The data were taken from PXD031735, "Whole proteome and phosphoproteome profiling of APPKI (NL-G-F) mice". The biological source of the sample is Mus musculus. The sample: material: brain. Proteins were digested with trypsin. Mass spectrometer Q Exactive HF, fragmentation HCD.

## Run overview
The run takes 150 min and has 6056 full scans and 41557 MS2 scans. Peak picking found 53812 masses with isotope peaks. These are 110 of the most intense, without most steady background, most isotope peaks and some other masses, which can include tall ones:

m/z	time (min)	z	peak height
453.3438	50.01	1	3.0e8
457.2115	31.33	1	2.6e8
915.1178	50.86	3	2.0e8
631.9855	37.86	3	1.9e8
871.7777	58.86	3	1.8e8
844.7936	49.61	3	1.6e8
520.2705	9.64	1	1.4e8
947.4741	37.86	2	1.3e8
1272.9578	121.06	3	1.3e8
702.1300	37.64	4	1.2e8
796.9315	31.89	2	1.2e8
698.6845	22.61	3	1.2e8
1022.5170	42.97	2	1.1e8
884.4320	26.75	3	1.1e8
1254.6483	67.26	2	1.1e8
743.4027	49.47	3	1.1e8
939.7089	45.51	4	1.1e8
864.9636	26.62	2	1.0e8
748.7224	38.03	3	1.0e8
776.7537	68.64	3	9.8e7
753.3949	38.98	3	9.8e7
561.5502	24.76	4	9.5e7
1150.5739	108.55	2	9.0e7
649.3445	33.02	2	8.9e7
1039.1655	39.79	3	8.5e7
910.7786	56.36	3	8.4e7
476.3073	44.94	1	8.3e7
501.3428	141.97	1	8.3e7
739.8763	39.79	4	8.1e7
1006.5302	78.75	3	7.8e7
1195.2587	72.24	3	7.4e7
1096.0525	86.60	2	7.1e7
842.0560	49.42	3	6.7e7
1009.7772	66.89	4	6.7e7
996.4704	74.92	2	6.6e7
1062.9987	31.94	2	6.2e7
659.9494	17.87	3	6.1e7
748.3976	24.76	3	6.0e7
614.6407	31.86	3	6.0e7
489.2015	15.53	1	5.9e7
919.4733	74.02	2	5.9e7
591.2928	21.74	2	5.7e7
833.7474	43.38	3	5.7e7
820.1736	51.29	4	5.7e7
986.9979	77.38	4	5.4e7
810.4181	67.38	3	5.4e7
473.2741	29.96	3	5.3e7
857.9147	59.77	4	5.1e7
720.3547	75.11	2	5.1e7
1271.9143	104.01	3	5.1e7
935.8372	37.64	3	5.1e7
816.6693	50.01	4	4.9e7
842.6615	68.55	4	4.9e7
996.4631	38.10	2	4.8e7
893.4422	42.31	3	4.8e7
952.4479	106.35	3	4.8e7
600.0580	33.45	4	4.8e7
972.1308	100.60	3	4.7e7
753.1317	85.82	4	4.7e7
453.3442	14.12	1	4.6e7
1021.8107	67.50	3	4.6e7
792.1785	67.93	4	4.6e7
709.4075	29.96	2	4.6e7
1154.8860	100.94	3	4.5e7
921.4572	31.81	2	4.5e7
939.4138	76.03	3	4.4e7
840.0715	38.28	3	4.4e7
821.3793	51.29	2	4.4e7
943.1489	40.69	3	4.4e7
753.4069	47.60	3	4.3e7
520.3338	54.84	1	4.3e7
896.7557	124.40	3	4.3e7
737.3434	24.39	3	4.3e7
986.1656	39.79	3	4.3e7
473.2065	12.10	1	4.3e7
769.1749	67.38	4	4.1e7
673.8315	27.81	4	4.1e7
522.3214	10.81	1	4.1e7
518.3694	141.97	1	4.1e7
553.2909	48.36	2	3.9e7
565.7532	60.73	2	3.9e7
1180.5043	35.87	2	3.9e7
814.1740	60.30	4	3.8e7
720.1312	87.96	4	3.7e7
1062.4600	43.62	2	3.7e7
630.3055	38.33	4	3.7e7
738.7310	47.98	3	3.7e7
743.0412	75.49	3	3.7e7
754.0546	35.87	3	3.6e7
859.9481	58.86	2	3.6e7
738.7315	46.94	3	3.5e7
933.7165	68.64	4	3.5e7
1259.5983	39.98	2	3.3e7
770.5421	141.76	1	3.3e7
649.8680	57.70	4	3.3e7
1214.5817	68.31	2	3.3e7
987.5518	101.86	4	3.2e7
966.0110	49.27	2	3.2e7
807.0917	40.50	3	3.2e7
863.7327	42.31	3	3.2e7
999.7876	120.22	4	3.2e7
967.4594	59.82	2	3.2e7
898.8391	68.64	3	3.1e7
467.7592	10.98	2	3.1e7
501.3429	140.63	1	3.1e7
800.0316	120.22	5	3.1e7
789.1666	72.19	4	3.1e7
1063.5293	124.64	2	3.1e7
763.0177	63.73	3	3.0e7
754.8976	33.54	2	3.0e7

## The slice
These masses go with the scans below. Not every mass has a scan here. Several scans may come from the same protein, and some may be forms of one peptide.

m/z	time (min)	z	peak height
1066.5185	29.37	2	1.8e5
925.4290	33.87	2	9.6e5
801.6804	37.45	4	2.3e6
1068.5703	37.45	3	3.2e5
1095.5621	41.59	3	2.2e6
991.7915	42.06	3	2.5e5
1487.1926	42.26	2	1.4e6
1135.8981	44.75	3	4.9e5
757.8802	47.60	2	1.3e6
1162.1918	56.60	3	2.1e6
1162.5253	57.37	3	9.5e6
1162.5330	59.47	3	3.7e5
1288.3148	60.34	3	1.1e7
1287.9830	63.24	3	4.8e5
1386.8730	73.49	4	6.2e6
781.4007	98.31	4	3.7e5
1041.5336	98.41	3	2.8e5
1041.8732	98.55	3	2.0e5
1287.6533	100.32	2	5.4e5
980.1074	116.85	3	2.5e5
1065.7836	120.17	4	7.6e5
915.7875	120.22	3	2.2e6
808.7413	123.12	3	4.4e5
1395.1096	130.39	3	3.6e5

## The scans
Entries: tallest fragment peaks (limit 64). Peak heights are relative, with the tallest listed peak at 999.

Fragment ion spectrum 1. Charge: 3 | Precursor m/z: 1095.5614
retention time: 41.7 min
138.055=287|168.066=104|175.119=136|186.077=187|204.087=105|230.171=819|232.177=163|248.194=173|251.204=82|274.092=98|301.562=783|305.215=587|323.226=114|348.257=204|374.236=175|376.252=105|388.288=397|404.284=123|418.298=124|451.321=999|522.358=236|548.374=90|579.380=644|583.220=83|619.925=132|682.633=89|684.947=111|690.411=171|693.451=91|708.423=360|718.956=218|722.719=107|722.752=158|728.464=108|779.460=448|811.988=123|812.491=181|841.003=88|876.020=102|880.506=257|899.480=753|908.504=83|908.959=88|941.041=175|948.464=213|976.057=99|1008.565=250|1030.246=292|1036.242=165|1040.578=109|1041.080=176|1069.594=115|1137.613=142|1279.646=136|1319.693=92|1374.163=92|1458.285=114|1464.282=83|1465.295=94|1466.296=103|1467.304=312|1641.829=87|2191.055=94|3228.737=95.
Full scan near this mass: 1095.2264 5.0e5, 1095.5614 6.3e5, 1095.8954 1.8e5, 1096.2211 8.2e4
Peak annotations: intact tag 305.215, y1+ 451.321, y2+ 522.358, y3+ 579.380, b3-H3PO4++ 619.925, y4-H2O+ 690.411, y4+ 708.423, y5+ 779.460, y6+ 880.506, y8+ 1008.565, y9+ 1137.613
Best candidate: (tmtpro)-S(ph)K(tmtpro)K(tmtpro)ES(ph)GEGAEAEGATAEGAK(tmtpro) isolated at M+1 (fairly high, 90%)

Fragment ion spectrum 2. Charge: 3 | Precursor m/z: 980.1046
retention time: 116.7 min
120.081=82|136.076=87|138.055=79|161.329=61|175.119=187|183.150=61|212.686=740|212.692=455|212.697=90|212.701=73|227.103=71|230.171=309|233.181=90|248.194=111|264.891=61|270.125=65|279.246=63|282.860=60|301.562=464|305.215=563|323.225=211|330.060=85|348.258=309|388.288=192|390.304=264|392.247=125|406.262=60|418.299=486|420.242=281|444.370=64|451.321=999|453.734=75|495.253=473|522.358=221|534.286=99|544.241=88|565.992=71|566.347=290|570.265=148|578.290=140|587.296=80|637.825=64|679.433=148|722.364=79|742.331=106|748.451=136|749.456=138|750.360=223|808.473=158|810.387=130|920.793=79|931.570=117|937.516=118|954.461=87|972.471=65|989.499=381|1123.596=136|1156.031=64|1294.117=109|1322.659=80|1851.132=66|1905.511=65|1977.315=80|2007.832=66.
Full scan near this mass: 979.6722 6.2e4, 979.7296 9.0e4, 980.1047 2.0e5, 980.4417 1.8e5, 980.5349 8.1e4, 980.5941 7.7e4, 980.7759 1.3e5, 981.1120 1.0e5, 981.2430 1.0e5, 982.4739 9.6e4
Peak annotations: immonium F 120.081, intact tag 305.215, a1+ 392.247, b1+ 420.242, y1+ 451.321, b5++ 453.734, b6-H3PO4++ 495.253, b2+ 534.286, b6++ 544.241, y2+ 566.347, b8-H3PO4++ 587.296, y3+ 679.433, a4+ 722.364, b4+ 750.360, y4+ 808.473, y5+ 937.516, b6-H3PO4+ 989.499, y6+ 1123.596
Best candidate: (tmtpro)-DNSERT(ph)PSFTS(ph)EWEEIDK(tmtpro) (low, 55%); (tmtpro)-DNSERT(ph)PSFT(ph)SEWEEIDK(tmtpro) (very low, 35%)
The peaks do not settle the modification site.

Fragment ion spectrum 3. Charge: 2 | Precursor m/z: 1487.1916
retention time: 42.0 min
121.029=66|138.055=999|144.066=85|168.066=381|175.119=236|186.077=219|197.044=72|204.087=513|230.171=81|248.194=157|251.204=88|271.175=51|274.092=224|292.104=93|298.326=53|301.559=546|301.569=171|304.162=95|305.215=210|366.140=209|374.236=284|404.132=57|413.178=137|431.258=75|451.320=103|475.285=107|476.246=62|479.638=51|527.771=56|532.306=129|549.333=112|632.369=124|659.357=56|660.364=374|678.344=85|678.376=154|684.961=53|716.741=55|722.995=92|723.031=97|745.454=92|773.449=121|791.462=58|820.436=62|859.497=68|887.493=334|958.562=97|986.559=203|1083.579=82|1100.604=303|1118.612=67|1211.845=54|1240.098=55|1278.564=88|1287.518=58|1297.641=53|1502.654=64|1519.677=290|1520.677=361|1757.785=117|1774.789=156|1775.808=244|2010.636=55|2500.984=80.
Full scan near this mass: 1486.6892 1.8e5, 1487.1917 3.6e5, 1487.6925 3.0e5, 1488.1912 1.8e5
Peak annotations: y1+ 175.119, y2+ 304.162, intact tag 305.215, internal PGSGGG 413.178, b2-H3PO4+ 475.285, y4+ 476.246, b3-H3PO4+ 532.306, b4-H3PO4+ 660.364, y6+ 678.344, b5-H3PO4+ 773.449, b6-H3PO4+ 887.493, b7-H3PO4+ 986.559, b8-H3PO4+ 1100.604, y15+ 1278.564, y18-NH3+ 1502.654, y18+ 1519.677, y18+ isotope 1520.677, y21-NH3+ 1757.785, y21+ 1774.789
Best candidate: (tmtpro)-S(ph)TGQLNVNPGTPGSGGGGGGSGNTTTAER isolated at M+1 (fairly high, 85%)

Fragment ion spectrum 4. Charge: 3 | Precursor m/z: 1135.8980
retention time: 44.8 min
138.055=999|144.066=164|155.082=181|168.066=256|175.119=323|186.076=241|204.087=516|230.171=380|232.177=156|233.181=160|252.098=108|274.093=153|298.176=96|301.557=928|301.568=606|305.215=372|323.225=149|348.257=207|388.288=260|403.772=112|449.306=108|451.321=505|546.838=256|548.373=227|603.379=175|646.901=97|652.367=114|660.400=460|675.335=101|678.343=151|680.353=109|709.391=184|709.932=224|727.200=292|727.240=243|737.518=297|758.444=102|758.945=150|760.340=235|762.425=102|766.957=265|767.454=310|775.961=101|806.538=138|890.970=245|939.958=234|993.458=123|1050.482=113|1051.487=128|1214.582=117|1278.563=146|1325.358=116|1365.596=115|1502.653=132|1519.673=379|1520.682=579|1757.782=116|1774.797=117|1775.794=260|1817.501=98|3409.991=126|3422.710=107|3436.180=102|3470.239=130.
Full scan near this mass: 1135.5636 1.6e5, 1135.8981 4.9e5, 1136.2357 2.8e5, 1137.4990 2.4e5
Peak annotations: y1+ 175.119, intact tag 305.215, b2-H3PO4++ 403.772, b5-H3PO4++ 546.838, b6-H3PO4++ 603.379, b6++ 652.367, b7-H3PO4++ 660.400, y6+ 678.343, b7++ 709.391, b8-H3PO4++ 709.932, b1+ 737.518, y18++ 760.340, b9-H3PO4++ 766.957, b9-H3PO4++ isotope 767.454, b2-H3PO4+ 806.538, y10+ 993.458, y11+ 1050.482, y24++ 1051.487, y15+ 1278.563, y16+ 1365.596, y18-NH3+ 1502.653, y18+ 1519.673, y18+ isotope 1520.682, y21-NH3+ 1757.782, y21+ 1774.797, y21+ isotope 1775.794
Best candidate: (tmtpro)-K(tmtpro)S(ph)TGQLNVNPGTPGSGGGGGGSGNTTTAER isolated at M+1 (fairly high, 85%)

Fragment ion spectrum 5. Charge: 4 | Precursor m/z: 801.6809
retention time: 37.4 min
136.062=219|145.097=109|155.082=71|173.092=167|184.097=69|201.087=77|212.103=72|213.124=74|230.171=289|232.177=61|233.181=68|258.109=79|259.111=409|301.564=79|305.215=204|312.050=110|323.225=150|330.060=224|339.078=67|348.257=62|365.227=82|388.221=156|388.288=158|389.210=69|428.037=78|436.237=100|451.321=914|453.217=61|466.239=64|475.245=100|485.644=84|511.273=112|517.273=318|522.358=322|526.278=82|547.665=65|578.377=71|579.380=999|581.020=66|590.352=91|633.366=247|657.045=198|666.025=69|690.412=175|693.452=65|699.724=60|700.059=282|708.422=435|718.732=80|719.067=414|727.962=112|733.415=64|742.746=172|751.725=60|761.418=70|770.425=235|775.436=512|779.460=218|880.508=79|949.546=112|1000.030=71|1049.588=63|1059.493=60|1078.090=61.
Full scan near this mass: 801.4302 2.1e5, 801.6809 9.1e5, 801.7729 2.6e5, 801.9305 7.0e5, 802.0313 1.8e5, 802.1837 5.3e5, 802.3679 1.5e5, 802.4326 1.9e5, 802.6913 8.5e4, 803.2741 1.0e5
Peak annotations: internal EGA 258.109, intact tag 305.215, y1+ 451.321, y2+ 522.358, y3+ 579.380, b10+++ 666.025, y4-H2O+ 690.412, b4++ 693.452, y4+ 708.422, b5-H3PO4++ 727.962, b13+++ 751.725, y5+ 779.460, y6+ 880.508, b10-H3PO4++ 949.546, b12-H3PO4++ 1049.588, b13-H3PO4++ 1078.090
Best candidate: (tmtpro)-SK(tmtpro)K(tmtpro)ES(ph)GEGAEAEGATAEGAK(tmtpro) (fairly high, 85%); (tmtpro)-S(ph)K(tmtpro)K(tmtpro)ESGEGAEAEGATAEGAK(tmtpro) (very low, 10%)
The peaks do not settle the modification site.

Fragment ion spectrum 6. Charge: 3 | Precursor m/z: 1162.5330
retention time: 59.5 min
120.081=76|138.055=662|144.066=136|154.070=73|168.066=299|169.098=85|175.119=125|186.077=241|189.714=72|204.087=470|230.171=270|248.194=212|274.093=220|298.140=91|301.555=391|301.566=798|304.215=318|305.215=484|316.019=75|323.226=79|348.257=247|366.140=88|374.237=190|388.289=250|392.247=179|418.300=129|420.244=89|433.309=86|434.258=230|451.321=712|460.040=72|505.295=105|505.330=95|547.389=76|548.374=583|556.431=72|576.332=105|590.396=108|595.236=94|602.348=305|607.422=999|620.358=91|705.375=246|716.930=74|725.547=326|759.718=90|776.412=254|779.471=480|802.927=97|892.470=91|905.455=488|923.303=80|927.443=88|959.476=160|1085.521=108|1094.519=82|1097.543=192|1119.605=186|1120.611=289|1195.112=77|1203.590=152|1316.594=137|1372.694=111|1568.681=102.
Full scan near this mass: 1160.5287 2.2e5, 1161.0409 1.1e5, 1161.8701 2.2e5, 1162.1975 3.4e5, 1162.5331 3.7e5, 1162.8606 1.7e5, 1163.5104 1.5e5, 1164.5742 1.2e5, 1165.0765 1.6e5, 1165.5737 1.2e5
Peak annotations: intact tag 305.215, y1-H2O+ 433.309, b1+ 434.258, y1+ 451.321, b2+ 505.295, y2+ 548.374, b3+ 576.332, b4+ 705.375, b5+ 776.412, b6+ 905.455
Best candidate: (tmtpro)-EAAEAEPAEPSSPAAEAEGASASS(ph)TSS(ph)PK(tmtpro) isolated at M+1 (very low, 10%); (tmtpro)-EAAEAEPAEPSSPAAEAEGASAS(ph)STSS(ph)PK(tmtpro) isolated at M+1 (very low, 10%); (tmtpro)-EAAEAEPAEPSS(ph)PAAEAEGASASSTSS(ph)PK(tmtpro) isolated at M+1 (very low, 10%); (tmtpro)-EAAEAEPAEPSSPAAEAEGASASST(ph)SS(ph)PK(tmtpro) isolated at M+1 (very low, 10%)
The peaks do not settle the modification site.

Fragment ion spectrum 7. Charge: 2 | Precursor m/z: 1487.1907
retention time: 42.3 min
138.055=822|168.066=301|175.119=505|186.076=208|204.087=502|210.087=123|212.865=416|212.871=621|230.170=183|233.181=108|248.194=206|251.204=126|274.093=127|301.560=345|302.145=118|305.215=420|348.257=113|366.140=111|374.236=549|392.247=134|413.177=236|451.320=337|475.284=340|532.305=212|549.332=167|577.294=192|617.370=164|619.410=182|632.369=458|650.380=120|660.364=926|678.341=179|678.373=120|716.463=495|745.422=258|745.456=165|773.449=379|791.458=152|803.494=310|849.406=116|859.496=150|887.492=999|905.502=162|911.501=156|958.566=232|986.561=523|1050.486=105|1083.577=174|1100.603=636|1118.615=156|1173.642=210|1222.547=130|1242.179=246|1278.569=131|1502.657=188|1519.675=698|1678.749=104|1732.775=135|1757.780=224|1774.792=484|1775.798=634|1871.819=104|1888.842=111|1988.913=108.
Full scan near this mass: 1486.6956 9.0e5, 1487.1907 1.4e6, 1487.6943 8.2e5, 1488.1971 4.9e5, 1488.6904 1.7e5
Peak annotations: y1+ 175.119, intact tag 305.215, internal PGSGGG 413.177, b2-H3PO4+ 475.284, b3-H3PO4+ 532.305, y5+ 577.294, b4-H3PO4+ 660.364, y6+ 678.341, b5-H3PO4+ 773.449, y8+ 849.406, b6-H3PO4+ 887.492, b7-H3PO4+ 986.561, y11+ 1050.486, b8-H3PO4+ 1100.603, y15+ 1278.569, y18-NH3+ 1502.657, y18+ 1519.675, y21-NH3+ 1757.780, y21+ 1774.792, y21+ isotope 1775.798, y22-NH3+ 1871.819, y22+ 1888.842
Best candidate: (tmtpro)-S(ph)TGQLNVNPGTPGSGGGGGGSGNTTTAER isolated at M+1 (medium, 65%); (tmtpro)-ST(ph)GQLNVNPGTPGSGGGGGGSGNTTTAER isolated at M+1 (very low, 35%)
The peaks do not settle the modification site.

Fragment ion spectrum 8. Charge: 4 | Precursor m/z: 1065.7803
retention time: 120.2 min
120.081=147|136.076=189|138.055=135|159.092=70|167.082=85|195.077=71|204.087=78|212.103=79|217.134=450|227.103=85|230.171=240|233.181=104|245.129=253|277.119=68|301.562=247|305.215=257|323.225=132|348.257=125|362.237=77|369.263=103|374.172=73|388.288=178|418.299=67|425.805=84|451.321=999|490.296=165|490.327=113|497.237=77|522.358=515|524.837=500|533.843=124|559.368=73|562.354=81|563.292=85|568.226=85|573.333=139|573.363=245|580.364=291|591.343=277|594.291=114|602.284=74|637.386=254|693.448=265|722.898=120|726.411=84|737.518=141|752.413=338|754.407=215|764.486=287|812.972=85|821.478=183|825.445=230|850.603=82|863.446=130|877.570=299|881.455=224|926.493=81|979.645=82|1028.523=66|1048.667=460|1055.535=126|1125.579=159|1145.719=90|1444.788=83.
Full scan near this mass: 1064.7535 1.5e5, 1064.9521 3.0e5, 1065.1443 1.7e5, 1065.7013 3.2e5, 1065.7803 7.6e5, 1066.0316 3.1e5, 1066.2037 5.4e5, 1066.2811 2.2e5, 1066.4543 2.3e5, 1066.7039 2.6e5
Peak annotations: immonium F 120.081, internal NP 212.103, internal PF-CO 217.134, internal PE 227.103, internal PF 245.129, intact tag 305.215, b1++ 369.263, b2++ 425.805, y1+ 451.321, b3++ 490.327, internal PPSTN 497.237, b4-H3PO4++ 524.837, y2-H2O+ 562.354, b5-H3PO4++ 573.363, y2+ 580.364, internal PPPSTN 594.291, internal PFLED 602.284, y3+ 693.448, b1+ 737.518, b8-NH3++ 754.407, y4+ 764.486, b10-H3PO4++ 821.478, b2+ 850.603, y5+ 877.570, b3+ 979.645, b4-H3PO4+ 1048.667, b5-H3PO4+ 1145.719, y10-CH4SO+ 1444.788
Best candidate: (tmtpro)-K(tmtpro)LES(ph)PPPSTNPFLEDETT(ph)PEM(ox)EELALEK(tmtpro) (medium, 65%); (tmtpro)-K(tmtpro)LES(ph)PPPSTNPFLEDET(ph)TPEM(ox)EELALEK(tmtpro) (very low, 15%)
The peaks do not settle the modification site.

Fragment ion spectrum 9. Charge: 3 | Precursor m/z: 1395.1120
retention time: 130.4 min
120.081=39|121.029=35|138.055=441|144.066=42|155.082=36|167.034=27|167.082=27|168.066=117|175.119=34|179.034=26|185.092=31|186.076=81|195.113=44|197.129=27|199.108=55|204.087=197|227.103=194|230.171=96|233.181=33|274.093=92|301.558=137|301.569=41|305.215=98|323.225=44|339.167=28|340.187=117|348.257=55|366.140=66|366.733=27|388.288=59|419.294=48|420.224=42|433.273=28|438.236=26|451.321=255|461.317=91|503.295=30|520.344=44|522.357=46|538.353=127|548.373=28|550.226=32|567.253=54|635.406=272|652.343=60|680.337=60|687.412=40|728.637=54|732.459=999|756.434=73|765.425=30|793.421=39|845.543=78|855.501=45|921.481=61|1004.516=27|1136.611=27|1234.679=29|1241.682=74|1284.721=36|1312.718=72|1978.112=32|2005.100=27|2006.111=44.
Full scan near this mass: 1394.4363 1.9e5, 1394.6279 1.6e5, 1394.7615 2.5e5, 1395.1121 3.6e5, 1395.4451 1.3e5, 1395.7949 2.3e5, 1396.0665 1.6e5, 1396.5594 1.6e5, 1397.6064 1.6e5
Peak annotations: internal PG 155.082, internal PS-H2O 167.082, internal PS 185.092, internal PP 195.113, internal PE-CO 199.108, internal PE 227.103, intact tag 305.215, internal PGPS 339.167, y4++ 366.733, internal PGPSV 438.236, y1+ 451.321, b1+ 461.317, y2-H2O+ 520.344, y2+ 538.353, y3+ 635.406, b3+ 687.412, y4+ 732.459, b4-H3PO4+ 756.434, y5+ 845.543, b5-H3PO4+ 855.501, b9-H3PO4+ 1241.682, b10-H3PO4+ 1312.718, b18-H3PO4+ 2005.100, b18-H3PO4+ isotope 2006.111
Best candidate: (tmtpro)-RPES(ph)VGSLEAPGPSVIAAPPSGGGNLLQTLVLPPSK(tmtpro) isolated at M+2 (very low, 30%); (tmtpro)-RPESVGSLEAPGPSVIAAPPSGGGNLLQT(ph)LVLPPSK(tmtpro) isolated at M+2 (very low, 30%); (tmtpro)-RPESVGSLEAPGPSVIAAPPS(ph)GGGNLLQTLVLPPSK(tmtpro) isolated at M+2 (very low, 15%); (tmtpro)-RPESVGS(ph)LEAPGPSVIAAPPSGGGNLLQTLVLPPSK(tmtpro) isolated at M+2 (very low, 10%)
The peaks do not settle the modification site.

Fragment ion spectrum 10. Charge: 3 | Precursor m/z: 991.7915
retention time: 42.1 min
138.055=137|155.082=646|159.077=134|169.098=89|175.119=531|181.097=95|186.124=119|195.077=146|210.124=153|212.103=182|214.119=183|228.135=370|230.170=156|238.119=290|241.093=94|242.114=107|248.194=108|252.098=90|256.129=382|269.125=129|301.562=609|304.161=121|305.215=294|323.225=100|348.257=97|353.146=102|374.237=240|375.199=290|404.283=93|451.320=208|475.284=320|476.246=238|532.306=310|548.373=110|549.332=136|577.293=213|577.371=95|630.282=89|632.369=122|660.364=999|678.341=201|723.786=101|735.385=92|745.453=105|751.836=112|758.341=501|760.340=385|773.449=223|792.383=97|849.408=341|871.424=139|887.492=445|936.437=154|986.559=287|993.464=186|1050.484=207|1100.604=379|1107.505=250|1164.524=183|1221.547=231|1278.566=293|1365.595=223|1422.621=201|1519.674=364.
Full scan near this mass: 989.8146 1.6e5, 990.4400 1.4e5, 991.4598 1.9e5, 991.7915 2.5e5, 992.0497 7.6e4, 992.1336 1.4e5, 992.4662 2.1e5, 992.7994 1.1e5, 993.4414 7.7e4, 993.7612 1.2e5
Peak annotations: internal PG 155.082, internal TG 159.077, y1+ 175.119, internal NV-CO 186.124, internal NP 212.103, internal NV 214.119, internal LN 228.135, internal PGT-H2O 238.119, internal PGS 242.114, internal PGT 256.129, internal NPG 269.125, y2+ 304.161, intact tag 305.215, y3+ 375.199, b2-H3PO4+ 475.284, y4+ 476.246, b3-H3PO4+ 532.306, y5+ 577.293, b3+ 630.282, b4-H3PO4+ 660.364, y6+ 678.341, b4+ 758.341, y18++ 760.340, b5-H3PO4+ 773.449, y7+ 792.383, y8+ 849.408, b5+ 871.424, b6-H3PO4+ 887.492, y9+ 936.437, b7-H3PO4+ 986.559, y10+ 993.464, y11+ 1050.484, b8-H3PO4+ 1100.604, y12+ 1107.505, y13+ 1164.524, y14+ 1221.547, y15+ 1278.566, y16+ 1365.595, y17+ 1422.621, y18+ 1519.674
Best candidate: (tmtpro)-S(ph)TGQLNVNPGTPGSGGGGGGSGNTTTAER isolated at M+1 (fairly high, 85%); (tmtpro)-ST(ph)GQLNVNPGTPGSGGGGGGSGNTTTAER isolated at M+1 (very low, 15%)
The peaks do not settle the modification site.

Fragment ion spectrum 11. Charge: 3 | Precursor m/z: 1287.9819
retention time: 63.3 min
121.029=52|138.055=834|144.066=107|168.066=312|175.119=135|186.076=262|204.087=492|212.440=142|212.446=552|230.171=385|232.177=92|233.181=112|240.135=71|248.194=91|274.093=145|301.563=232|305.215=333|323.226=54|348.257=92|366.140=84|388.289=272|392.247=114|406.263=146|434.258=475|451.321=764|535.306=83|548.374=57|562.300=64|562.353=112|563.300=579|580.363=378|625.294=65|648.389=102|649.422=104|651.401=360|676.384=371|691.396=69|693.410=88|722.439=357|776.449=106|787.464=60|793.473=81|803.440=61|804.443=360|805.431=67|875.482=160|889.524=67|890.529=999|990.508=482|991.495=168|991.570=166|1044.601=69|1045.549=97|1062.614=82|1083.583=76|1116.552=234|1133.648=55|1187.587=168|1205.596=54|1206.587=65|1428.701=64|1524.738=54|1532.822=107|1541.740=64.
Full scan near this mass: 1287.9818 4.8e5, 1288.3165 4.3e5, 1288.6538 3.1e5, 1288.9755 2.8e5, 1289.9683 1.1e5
Peak annotations: internal APA 240.135, intact tag 305.215, a1+ 406.263, b1+ 434.258, y1+ 451.321, a2+ 535.306, y2-H2O+ 562.353, b2+ 563.300, y2+ 580.363, a3+ 648.389, y3+ 651.401, b3+ 676.384, internal K(tmtpro)EE 691.396, y4+ 722.439, y5-NH3+ 776.449, internal PAADK(tmtpro) 787.464, y5+ 793.473, b4+ 804.443, b5+ 875.482, y6+ 890.529, b6+ 990.508, y7+ 991.570, y8-H2O+ 1044.601, y8+ 1062.614, b8-H3PO4+ 1116.552, y9+ 1133.648, b9-H3PO4+ 1187.587, y14+ 1532.822, b13-H3PO4+ 1541.740
Best candidate: (tmtpro)-EELQAN(deam)GS(ph)APAADK(tmtpro)EEPASGSAATPAAAEK(tmtpro) (fairly high, 90%)

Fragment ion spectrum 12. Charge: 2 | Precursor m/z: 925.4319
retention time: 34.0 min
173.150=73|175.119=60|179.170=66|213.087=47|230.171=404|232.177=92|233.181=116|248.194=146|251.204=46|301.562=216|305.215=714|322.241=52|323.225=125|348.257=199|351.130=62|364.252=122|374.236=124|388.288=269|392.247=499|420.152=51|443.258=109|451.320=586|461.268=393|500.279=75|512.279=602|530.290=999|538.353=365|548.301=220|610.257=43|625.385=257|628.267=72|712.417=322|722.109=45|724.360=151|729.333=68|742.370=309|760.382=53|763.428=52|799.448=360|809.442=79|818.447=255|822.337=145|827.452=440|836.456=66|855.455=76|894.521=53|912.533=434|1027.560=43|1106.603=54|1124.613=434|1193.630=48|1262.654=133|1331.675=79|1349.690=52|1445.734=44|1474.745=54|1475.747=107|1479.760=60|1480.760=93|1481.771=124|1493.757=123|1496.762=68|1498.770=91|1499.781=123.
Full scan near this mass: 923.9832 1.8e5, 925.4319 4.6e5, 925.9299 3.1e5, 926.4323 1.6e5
Peak annotations: intact tag 305.215, a1+ 364.252, b1+ 392.247, y1+ 451.320, b2-H3PO4+ 461.268, y2+ 538.353, y3+ 625.385, b3-H3PO4+ 628.267, y4+ 712.417, y5+ 799.448, y6-H2O+ 894.521, y6+ 912.533, y7+ 1027.560, y8-H2O+ 1106.603, y8+ 1124.613, y9-H3PO4+ 1193.630
Best candidate: (tmtpro)-SS(ph)S(ph)PDLSSSSK(tmtpro) (fairly high, 85%); (tmtpro)-S(ph)SS(ph)PDLSSSSK(tmtpro) (very low, 10%)
The peaks do not settle the modification site.

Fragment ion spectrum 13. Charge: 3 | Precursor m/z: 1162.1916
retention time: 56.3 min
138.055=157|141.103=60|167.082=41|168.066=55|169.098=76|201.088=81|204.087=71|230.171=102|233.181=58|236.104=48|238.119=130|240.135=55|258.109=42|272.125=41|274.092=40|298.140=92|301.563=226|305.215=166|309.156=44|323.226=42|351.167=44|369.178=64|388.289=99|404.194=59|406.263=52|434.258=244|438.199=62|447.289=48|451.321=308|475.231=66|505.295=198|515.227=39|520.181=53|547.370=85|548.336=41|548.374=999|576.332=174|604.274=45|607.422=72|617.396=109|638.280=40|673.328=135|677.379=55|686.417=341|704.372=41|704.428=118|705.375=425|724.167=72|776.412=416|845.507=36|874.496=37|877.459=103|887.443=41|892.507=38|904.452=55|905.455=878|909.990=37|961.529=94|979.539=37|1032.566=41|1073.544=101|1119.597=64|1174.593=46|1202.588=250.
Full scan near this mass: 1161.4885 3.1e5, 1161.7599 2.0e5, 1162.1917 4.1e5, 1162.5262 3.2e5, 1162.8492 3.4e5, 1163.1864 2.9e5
Peak annotations: internal PA-CO 141.103, internal PA 169.098, internal AE 201.088, internal PAA 240.135, internal AEG 258.109, internal AAE 272.125, internal AEP 298.140, intact tag 305.215, internal AEPA 369.178, a1+ 406.263, b1+ 434.258, y1+ 451.321, b2+ 505.295, internal PSS(ph)PA 520.181, a3+ 548.336, y2+ 548.374, b3+ 576.332, y3-H3PO4+ 617.396, a4+ 677.379, y4-H3PO4+ 704.428, b4+ 705.375, b5+ 776.412, a6+ 877.459, b6-H2O+ 887.443, y6-H3PO4+ 892.507, b6+ 905.455, y7-H3PO4+ 979.539, b8+ 1073.544, a9+ 1174.593, b9+ 1202.588
Best candidate: (tmtpro)-EAAEAEPAEPSS(ph)PAAEAEGASASSTSS(ph)PK(tmtpro) (low, 60%); (tmtpro)-EAAEAEPAEPSSPAAEAEGAS(ph)ASSTSS(ph)PK(tmtpro) (very low, 15%); (tmtpro)-EAAEAEPAEPS(ph)SPAAEAEGASASSTSS(ph)PK(tmtpro) (very low, 15%)
The peaks do not settle the modification site.

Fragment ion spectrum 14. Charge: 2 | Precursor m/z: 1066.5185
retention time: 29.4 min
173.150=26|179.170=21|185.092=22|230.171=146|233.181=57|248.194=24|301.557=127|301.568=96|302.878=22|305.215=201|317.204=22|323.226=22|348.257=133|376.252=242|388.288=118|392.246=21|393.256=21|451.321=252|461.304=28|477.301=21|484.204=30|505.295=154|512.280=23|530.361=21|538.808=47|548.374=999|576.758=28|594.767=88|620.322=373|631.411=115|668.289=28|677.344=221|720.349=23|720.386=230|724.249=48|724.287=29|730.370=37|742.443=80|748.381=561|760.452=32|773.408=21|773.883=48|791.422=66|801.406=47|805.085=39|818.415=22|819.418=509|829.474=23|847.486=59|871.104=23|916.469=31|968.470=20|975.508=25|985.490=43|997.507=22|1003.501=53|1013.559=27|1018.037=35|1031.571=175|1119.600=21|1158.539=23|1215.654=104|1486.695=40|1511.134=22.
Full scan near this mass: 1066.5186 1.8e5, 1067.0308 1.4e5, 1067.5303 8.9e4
Peak annotations: internal PS 185.092, intact tag 305.215, a1+ 348.257, b1+ 376.252, y1+ 451.321, a2+ 477.301, b2+ 505.295, y2-H2O+ 530.361, y2+ 548.374, b3+ 620.322, y3-H3PO4+ 631.411, b4+ 677.344, a5+ 720.386, b5-H2O+ 730.370, b5+ 748.381, y4-H3PO4+ 760.452, a6+ 791.422, b6-H2O+ 801.406, b6+ 819.418, y5-H3PO4+ 847.486, b7+ 916.469, a8+ 975.508, b8-H2O+ 985.490, b8+ 1003.501, y7-H3PO4+ 1031.571, y9-H3PO4+ 1215.654, b13-H3PO4+ 1486.695
Best candidate: (tmtpro)-AEDGAAPSPSSET(ph)PK(tmtpro) (fairly high, 85%)

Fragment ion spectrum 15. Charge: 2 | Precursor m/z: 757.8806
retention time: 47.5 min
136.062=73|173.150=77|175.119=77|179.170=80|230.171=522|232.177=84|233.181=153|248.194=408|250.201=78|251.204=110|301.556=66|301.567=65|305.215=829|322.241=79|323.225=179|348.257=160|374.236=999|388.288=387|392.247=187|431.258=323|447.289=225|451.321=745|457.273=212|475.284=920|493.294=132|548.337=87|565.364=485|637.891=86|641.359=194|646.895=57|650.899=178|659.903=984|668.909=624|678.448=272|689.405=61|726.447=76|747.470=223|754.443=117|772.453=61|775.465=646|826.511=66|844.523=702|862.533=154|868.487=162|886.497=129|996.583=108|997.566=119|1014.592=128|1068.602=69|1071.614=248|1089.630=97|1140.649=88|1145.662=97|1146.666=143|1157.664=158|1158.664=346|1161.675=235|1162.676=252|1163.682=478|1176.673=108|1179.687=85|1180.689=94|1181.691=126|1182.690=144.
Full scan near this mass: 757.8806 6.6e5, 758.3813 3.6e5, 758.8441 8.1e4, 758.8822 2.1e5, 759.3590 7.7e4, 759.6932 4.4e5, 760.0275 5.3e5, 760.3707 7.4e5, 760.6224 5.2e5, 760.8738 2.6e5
Peak annotations: intact tag 305.215, y4-H3PO4++ 374.236, b1+ 392.247, y1+ 451.321, b2-H3PO4+ 475.284, y2-NH3+ 548.337, y2+ 565.364, y3+ 678.448, y4-H3PO4+ 747.470, y5-H3PO4+ 844.523
Best candidate: (tmtpro)-ST(ph)PS(ph)LNK(tmtpro) (medium, 75%); (tmtpro)-S(ph)TPS(ph)LNK(tmtpro) (very low, 20%)
The peaks do not settle the modification site.

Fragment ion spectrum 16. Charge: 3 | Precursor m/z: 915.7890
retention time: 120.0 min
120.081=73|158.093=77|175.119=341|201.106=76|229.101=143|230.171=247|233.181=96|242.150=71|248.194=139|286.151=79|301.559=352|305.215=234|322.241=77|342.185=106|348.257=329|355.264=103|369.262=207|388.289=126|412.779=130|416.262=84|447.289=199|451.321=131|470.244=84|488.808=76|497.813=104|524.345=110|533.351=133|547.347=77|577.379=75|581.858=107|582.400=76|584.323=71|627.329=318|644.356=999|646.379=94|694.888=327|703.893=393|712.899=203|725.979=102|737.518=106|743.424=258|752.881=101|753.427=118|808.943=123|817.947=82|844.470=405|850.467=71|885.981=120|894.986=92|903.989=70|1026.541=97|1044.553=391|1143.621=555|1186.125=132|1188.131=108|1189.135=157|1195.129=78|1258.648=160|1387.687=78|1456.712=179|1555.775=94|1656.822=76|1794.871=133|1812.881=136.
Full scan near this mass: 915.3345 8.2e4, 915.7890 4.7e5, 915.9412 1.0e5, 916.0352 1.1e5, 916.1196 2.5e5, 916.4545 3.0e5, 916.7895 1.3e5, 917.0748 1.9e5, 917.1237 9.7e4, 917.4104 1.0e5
Peak annotations: y1-NH3+ 158.093, y1+ 175.119, internal PM-CO 201.106, internal PM 229.101, internal LQ 242.150, y2-NH3+ 286.151, intact tag 305.215, internal PML 342.185, b1++ 369.262, b2++ 412.779, y3+ 416.262, b3-H3PO4++ 447.289, internal PMLQ 470.244, b4-H3PO4++ 497.813, b5-H3PO4++ 547.347, y5-NH3+ 627.329, y5+ 644.356, b1+ 737.518, y6+ 743.424, b8-H3PO4++ 752.881, y7+ 844.470, y9-H2O+ 1026.541, y9+ 1044.553, y10+ 1143.621, y11+ 1258.648, y12+ 1387.687, y13-H3PO4+ 1456.712, y14-H3PO4+ 1555.775, y15-H3PO4+ 1656.822
Best candidate: (tmtpro)-K(tmtpro)SS(ph)TVS(ph)EDVEATVPMLQR (fairly high, 95%)

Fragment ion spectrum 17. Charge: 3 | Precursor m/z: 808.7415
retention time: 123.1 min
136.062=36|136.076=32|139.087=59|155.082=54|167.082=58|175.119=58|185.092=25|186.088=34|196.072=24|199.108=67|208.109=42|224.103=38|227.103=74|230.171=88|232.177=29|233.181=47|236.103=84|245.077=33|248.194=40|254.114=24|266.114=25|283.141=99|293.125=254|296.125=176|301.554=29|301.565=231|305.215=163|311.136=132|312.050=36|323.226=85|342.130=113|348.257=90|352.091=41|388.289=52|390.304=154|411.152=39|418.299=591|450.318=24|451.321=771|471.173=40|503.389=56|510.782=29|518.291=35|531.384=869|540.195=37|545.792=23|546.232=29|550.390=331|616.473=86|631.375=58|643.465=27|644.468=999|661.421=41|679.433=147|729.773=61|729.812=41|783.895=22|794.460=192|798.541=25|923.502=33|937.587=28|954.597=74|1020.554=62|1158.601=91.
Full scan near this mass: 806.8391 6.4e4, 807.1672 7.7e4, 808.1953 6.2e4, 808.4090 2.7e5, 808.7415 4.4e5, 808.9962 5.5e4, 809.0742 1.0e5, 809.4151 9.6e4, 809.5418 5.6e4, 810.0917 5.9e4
Peak annotations: internal PG 155.082, internal PS-H2O 167.082, internal PS 185.092, internal PE-CO 199.108, internal PE 227.103, internal ED 245.077, intact tag 305.215, internal PED 342.130, internal SS(ph)P 352.091, a1+ 390.304, b1+ 418.299, y1+ 451.321, internal PEDE 471.173, a2+ 503.389, y6++ 510.782, b2+ 531.384, y2+ 550.390, a3+ 616.473, b3+ 644.468, y3-H2O+ 661.421, y3+ 679.433, y4+ 794.460, b5+ 798.541, y5+ 923.502, b7-H3PO4+ 954.597, y6+ 1020.554
Best candidate: (tmtpro)-LLLPGSS(ph)PSS(ph)PEDEVK(tmtpro) isolated at M+1 (low, 50%); (tmtpro)-LLLPGS(ph)SPSS(ph)PEDEVK(tmtpro) isolated at M+1 (very low, 20%); (tmtpro)-LLLPGSS(ph)PS(ph)SPEDEVK(tmtpro) isolated at M+1 (very low, 15%); (tmtpro)-LLLPGS(ph)SPS(ph)SPEDEVK(tmtpro) isolated at M+1 (very low, 5%)
The peaks do not settle the modification site.

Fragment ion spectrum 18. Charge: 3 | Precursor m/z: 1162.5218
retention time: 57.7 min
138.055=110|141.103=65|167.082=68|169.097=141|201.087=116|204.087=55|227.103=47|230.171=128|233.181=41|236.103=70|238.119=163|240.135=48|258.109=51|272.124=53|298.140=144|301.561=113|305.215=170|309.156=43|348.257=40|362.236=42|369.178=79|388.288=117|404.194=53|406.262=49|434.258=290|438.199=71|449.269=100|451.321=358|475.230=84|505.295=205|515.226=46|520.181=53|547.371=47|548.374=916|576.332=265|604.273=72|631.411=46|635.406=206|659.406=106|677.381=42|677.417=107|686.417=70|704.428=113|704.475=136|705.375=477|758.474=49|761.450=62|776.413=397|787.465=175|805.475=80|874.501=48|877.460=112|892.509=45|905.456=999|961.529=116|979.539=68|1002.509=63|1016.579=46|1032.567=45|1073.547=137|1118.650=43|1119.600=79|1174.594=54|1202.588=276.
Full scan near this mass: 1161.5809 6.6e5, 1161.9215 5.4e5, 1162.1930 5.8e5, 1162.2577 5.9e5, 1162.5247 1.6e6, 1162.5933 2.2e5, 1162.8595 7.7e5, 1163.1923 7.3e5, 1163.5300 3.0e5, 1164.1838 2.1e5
Peak annotations: internal PA-CO 141.103, internal PA 169.097, internal AE 201.087, internal EP 227.103, internal PAA 240.135, internal AEG 258.109, internal AAE 272.124, internal AEP 298.140, intact tag 305.215, internal AEPA 369.178, a1+ 406.262, b1+ 434.258, y1+ 451.321, b2+ 505.295, internal PSS(ph)PA 520.181, y2+ 548.374, b3+ 576.332, y3+ 635.406, a4+ 677.381, y4-H3PO4+ 704.428, b4+ 705.375, b5+ 776.413, y5-H3PO4+ 805.475, a6+ 877.460, y6-H3PO4+ 892.509, b6+ 905.456, y7-H3PO4+ 979.539, b7+ 1002.509, b8+ 1073.547, a9+ 1174.594, b9+ 1202.588
Best candidate: (tmtpro)-EAAEAEPAEPSS(ph)PAAEAEGASASSTS(ph)SPK(tmtpro) isolated at M+1 (low, 45%); (tmtpro)-EAAEAEPAEPSSPAAEAEGAS(ph)ASSTS(ph)SPK(tmtpro) isolated at M+1 (very low, 25%); (tmtpro)-EAAEAEPAEPS(ph)SPAAEAEGASASSTS(ph)SPK(tmtpro) isolated at M+1 (very low, 10%); (tmtpro)-EAAEAEPAEPSS(ph)PAAEAEGASASST(ph)SSPK(tmtpro) isolated at M+1 (very low, 5%)
The peaks do not settle the modification site.

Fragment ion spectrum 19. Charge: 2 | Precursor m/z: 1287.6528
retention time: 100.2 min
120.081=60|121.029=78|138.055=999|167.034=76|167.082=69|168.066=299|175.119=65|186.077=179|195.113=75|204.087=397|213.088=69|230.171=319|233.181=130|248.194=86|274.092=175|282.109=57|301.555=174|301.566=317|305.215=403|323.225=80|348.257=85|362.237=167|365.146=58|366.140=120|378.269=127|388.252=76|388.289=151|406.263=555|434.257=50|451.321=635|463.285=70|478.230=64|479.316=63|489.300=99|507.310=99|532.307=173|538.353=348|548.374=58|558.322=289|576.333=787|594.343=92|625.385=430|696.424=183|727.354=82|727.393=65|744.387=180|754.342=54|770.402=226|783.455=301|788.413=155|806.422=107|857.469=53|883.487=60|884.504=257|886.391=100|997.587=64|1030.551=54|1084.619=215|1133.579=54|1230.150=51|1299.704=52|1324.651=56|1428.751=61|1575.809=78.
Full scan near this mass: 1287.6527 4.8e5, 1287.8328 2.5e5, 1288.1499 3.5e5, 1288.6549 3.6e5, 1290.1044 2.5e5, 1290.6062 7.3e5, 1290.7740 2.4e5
Peak annotations: immonium F 120.081, internal PD 213.088, intact tag 305.215, a1+ 378.269, b1+ 406.263, y1+ 451.321, a2+ 479.316, b2-H2O+ 489.300, b2+ 507.310, y2+ 538.353, b3-H3PO4+ 576.333, y3+ 625.385, y4+ 696.424, y5+ 783.455, y12++ 788.413, y6+ 884.504, b5+ 886.391, y7+ 997.587, y8+ 1084.619, y10+ 1299.704, y11+ 1428.751, y12+ 1575.809
Best candidate: (tmtpro)-TTS(ph)PDLFESQSLTSASSK(tmtpro) (fairly high, 95%)

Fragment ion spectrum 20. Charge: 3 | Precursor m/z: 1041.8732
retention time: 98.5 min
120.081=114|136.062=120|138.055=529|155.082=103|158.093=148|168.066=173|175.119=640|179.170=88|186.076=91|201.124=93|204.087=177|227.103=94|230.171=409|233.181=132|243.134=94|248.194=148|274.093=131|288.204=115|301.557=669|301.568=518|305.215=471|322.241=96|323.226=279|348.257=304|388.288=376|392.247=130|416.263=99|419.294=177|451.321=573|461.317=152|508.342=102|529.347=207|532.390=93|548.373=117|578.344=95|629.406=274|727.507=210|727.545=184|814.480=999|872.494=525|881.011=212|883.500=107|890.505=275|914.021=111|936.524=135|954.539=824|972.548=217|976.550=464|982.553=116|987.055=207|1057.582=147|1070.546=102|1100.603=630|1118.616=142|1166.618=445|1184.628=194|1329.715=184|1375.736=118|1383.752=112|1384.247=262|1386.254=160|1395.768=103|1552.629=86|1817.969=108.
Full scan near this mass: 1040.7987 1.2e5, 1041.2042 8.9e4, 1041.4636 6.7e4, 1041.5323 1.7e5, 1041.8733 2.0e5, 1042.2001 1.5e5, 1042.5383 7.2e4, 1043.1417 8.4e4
Peak annotations: y1-NH3+ 158.093, y1+ 175.119, y2+ 288.204, intact tag 305.215, y3+ 416.263, b1+ 461.317, y4+ 529.347, a2+ 532.390, b3-H3PO4+ 629.406, y7+ 814.480, b5-H3PO4+ 872.494, b10-H3PO4++ 881.011, y8-H3PO4+ 883.500, y14-H3PO4++ 914.021, y9-H3PO4+ 954.539, b12-H3PO4++ 987.055, b7-H3PO4+ 1100.603, y11-H3PO4+ 1166.618
Best candidate: (tmtpro)-RVS(ph)QDLDVEK(tmtpro)PDAS(ph)PTSLQLR isolated at M+1 (medium, 75%)

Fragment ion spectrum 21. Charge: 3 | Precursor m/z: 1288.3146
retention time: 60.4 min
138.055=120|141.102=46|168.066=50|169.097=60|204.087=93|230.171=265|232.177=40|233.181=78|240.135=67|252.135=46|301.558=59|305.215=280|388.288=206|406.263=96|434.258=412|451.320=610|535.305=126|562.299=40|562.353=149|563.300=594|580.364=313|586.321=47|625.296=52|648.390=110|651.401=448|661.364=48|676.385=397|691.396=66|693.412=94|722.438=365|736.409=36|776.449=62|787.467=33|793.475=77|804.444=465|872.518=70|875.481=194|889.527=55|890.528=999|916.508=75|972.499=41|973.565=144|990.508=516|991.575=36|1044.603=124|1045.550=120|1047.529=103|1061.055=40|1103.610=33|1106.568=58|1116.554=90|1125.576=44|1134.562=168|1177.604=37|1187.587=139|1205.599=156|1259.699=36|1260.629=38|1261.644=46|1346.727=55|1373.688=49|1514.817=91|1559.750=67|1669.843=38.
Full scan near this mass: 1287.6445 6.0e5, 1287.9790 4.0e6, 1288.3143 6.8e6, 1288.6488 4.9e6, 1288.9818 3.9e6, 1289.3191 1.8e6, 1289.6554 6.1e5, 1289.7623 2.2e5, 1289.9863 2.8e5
Peak annotations: internal AP-CO 141.102, internal AP 169.097, internal APA 240.135, intact tag 305.215, a1+ 406.263, b1+ 434.258, y1+ 451.320, a2+ 535.305, y2-H2O+ 562.353, b2+ 563.300, y2+ 580.364, a3+ 648.390, y3+ 651.401, b3+ 676.385, internal K(tmtpro)EE 691.396, y4+ 722.438, y5-NH3+ 776.449, internal PAADK(tmtpro) 787.467, y5+ 793.475, b4+ 804.444, y6-H2O+ 872.518, b5+ 875.481, y6+ 890.528, internal PAADK(tmtpro)E 916.508, b6-H2O+ 972.499, y7-H2O+ 973.565, b6+ 990.508, y7+ 991.575, y8-H2O+ 1044.603, b7+ 1047.529, b15++ 1061.055, a8+ 1106.568, b8-H2O+ 1116.554, b16++ 1125.576, b8+ 1134.562, a9+ 1177.604, b9-H2O+ 1187.587, b9+ 1205.599, y11-H3PO4+ 1259.699, y12-H3PO4+ 1346.727, b11+ 1373.688, y14-H3PO4+ 1514.817, b13+ 1559.750
Best candidate: (tmtpro)-EELQAN(deam)GSAPAADK(tmtpro)EEPASGS(ph)AATPAAAEK(tmtpro) isolated at M+1 (fairly high, 90%)

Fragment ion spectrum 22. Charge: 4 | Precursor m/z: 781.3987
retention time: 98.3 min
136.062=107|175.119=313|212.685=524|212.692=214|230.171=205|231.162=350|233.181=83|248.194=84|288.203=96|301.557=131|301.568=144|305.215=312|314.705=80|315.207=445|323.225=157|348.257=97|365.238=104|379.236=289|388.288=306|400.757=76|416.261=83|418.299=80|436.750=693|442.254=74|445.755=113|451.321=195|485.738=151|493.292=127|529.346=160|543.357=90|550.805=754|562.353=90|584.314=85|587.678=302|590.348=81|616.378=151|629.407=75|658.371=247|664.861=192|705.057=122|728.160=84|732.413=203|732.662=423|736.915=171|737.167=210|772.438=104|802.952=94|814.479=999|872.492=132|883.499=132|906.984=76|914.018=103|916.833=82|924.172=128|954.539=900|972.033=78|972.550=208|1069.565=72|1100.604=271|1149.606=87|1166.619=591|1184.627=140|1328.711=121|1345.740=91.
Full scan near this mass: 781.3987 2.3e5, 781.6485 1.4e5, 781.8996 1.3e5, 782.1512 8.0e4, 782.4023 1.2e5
Peak annotations: y1+ 175.119, b1++ 231.162, y2+ 288.203, intact tag 305.215, b3-H3PO4++ 315.207, b4-H3PO4++ 379.236, y3+ 416.261, b5-H3PO4++ 436.750, y8-H3PO4++ 442.254, b5++ 485.738, b6-H3PO4++ 493.292, y4+ 529.346, b2-NH3+ 543.357, b7-H3PO4++ 550.805, internal EK(tmtpro) 562.353, y5+ 616.378, b3-H3PO4+ 629.407, b9-H3PO4++ 664.861, y7+ 814.479, b5-H3PO4+ 872.492, y8-H3PO4+ 883.499, y14-H3PO4++ 914.018, y9-H3PO4+ 954.539, y10-H3PO4+ 1069.565, b7-H3PO4+ 1100.604, y11-H3PO4+ 1166.619, b9-H3PO4+ 1328.711
Best candidate: (tmtpro)-RVS(ph)QDLDVEK(tmtpro)PDAS(ph)PTSLQLR (high, 98%)

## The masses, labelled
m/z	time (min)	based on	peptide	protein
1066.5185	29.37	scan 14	(tmtpro)-AEDGAAPSPSSET(ph)PK(tmtpro)	Marcks
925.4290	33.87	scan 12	(tmtpro)-SS(ph)S(ph)PDLSSSSK(tmtpro) (site uncertain)	Fry
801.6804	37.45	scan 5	(tmtpro)-SK(tmtpro)K(tmtpro)ES(ph)GEGAEAEGATAEGAK(tmtpro) (site uncertain)	Marcks
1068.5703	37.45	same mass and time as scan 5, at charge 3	(tmtpro)-SK(tmtpro)K(tmtpro)ES(ph)GEGAEAEGATAEGAK(tmtpro) (site uncertain)	Marcks
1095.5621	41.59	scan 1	(tmtpro)-S(ph)K(tmtpro)K(tmtpro)ES(ph)GEGAEAEGATAEGAK(tmtpro) isolated at M+1	Marcks
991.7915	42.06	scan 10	(tmtpro)-S(ph)TGQLNVNPGTPGSGGGGGGSGNTTTAER isolated at M+1 (site uncertain)	Fry
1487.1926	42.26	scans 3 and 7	(tmtpro)-S(ph)TGQLNVNPGTPGSGGGGGGSGNTTTAER isolated at M+1	Fry
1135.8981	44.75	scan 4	(tmtpro)-K(tmtpro)S(ph)TGQLNVNPGTPGSGGGGGGSGNTTTAER isolated at M+1	Fry
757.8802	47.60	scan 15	(tmtpro)-ST(ph)PS(ph)LNK(tmtpro) (site uncertain)	Fry
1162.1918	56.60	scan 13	(tmtpro)-EAAEAEPAEPSS(ph)PAAEAEGASASSTSS(ph)PK(tmtpro) (site uncertain)	Marcks
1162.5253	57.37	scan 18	(tmtpro)-EAAEAEPAEPSS(ph)PAAEAEGASASSTS(ph)SPK(tmtpro) isolated at M+1 (site uncertain)	Marcks
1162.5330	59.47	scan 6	(tmtpro)-EAAEAEPAEPSSPAAEAEGASASS(ph)TSS(ph)PK(tmtpro) isolated at M+1 (only a guess)	Marcks, if the peptide is right
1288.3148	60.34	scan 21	(tmtpro)-EELQAN(deam)GSAPAADK(tmtpro)EEPASGS(ph)AATPAAAEK(tmtpro) isolated at M+1	Marcks
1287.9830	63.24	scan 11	(tmtpro)-EELQAN(deam)GS(ph)APAADK(tmtpro)EEPASGSAATPAAAEK(tmtpro)	Marcks
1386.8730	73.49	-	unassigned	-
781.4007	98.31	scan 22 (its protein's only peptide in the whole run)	(tmtpro)-RVS(ph)QDLDVEK(tmtpro)PDAS(ph)PTSLQLR	Sash1 (rests on one peptide)
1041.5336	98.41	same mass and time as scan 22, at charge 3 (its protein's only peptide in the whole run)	(tmtpro)-RVS(ph)QDLDVEK(tmtpro)PDAS(ph)PTSLQLR	Sash1 (rests on one peptide)
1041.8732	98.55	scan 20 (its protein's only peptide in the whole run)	(tmtpro)-RVS(ph)QDLDVEK(tmtpro)PDAS(ph)PTSLQLR isolated at M+1 (uncertain)	Sash1, if the peptide is right (rests on one peptide)
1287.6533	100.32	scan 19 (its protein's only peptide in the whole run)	(tmtpro)-TTS(ph)PDLFESQSLTSASSK(tmtpro)	Epn2 (rests on one peptide)
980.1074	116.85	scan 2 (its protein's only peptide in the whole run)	(tmtpro)-DNSERT(ph)PSFTS(ph)EWEEIDK(tmtpro) (site uncertain)	Anks1b (rests on one peptide)
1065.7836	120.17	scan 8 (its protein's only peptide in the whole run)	(tmtpro)-K(tmtpro)LES(ph)PPPSTNPFLEDETT(ph)PEM(ox)EELALEK(tmtpro) (uncertain)	Vps53, if the peptide is right (rests on one peptide)
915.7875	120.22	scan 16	(tmtpro)-K(tmtpro)SS(ph)TVS(ph)EDVEATVPMLQR	Lrrc8a
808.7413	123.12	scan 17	(tmtpro)-LLLPGSS(ph)PSS(ph)PEDEVK(tmtpro) isolated at M+1 (site uncertain)	Fry
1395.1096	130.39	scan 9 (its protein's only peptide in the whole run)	(tmtpro)-RPES(ph)VGSLEAPGPSVIAAPPSGGGNLLQTLVLPPSK(tmtpro) isolated at M+2 (only a guess)	Cic, if the peptide is right (rests on one peptide)

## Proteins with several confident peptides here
- Scans 1, 5, 11, 13, 14, 18 and 21: 4 peptides of Myristoylated alanine-rich C-kinase substrate (Marcks, P26645). These scans cover residues 56-85, 102-145 and 167-186 of its 309 residues. Scan 6 may belong here too.
- Scans 3, 4, 7, 10, 12, 15 and 17: 5 peptides of Protein furry homolog (Fry, E9Q8I9). These scans cover residues 1374-1389, 1938-1948, 1954-1983 and 2515-2521 of its 3020 residues.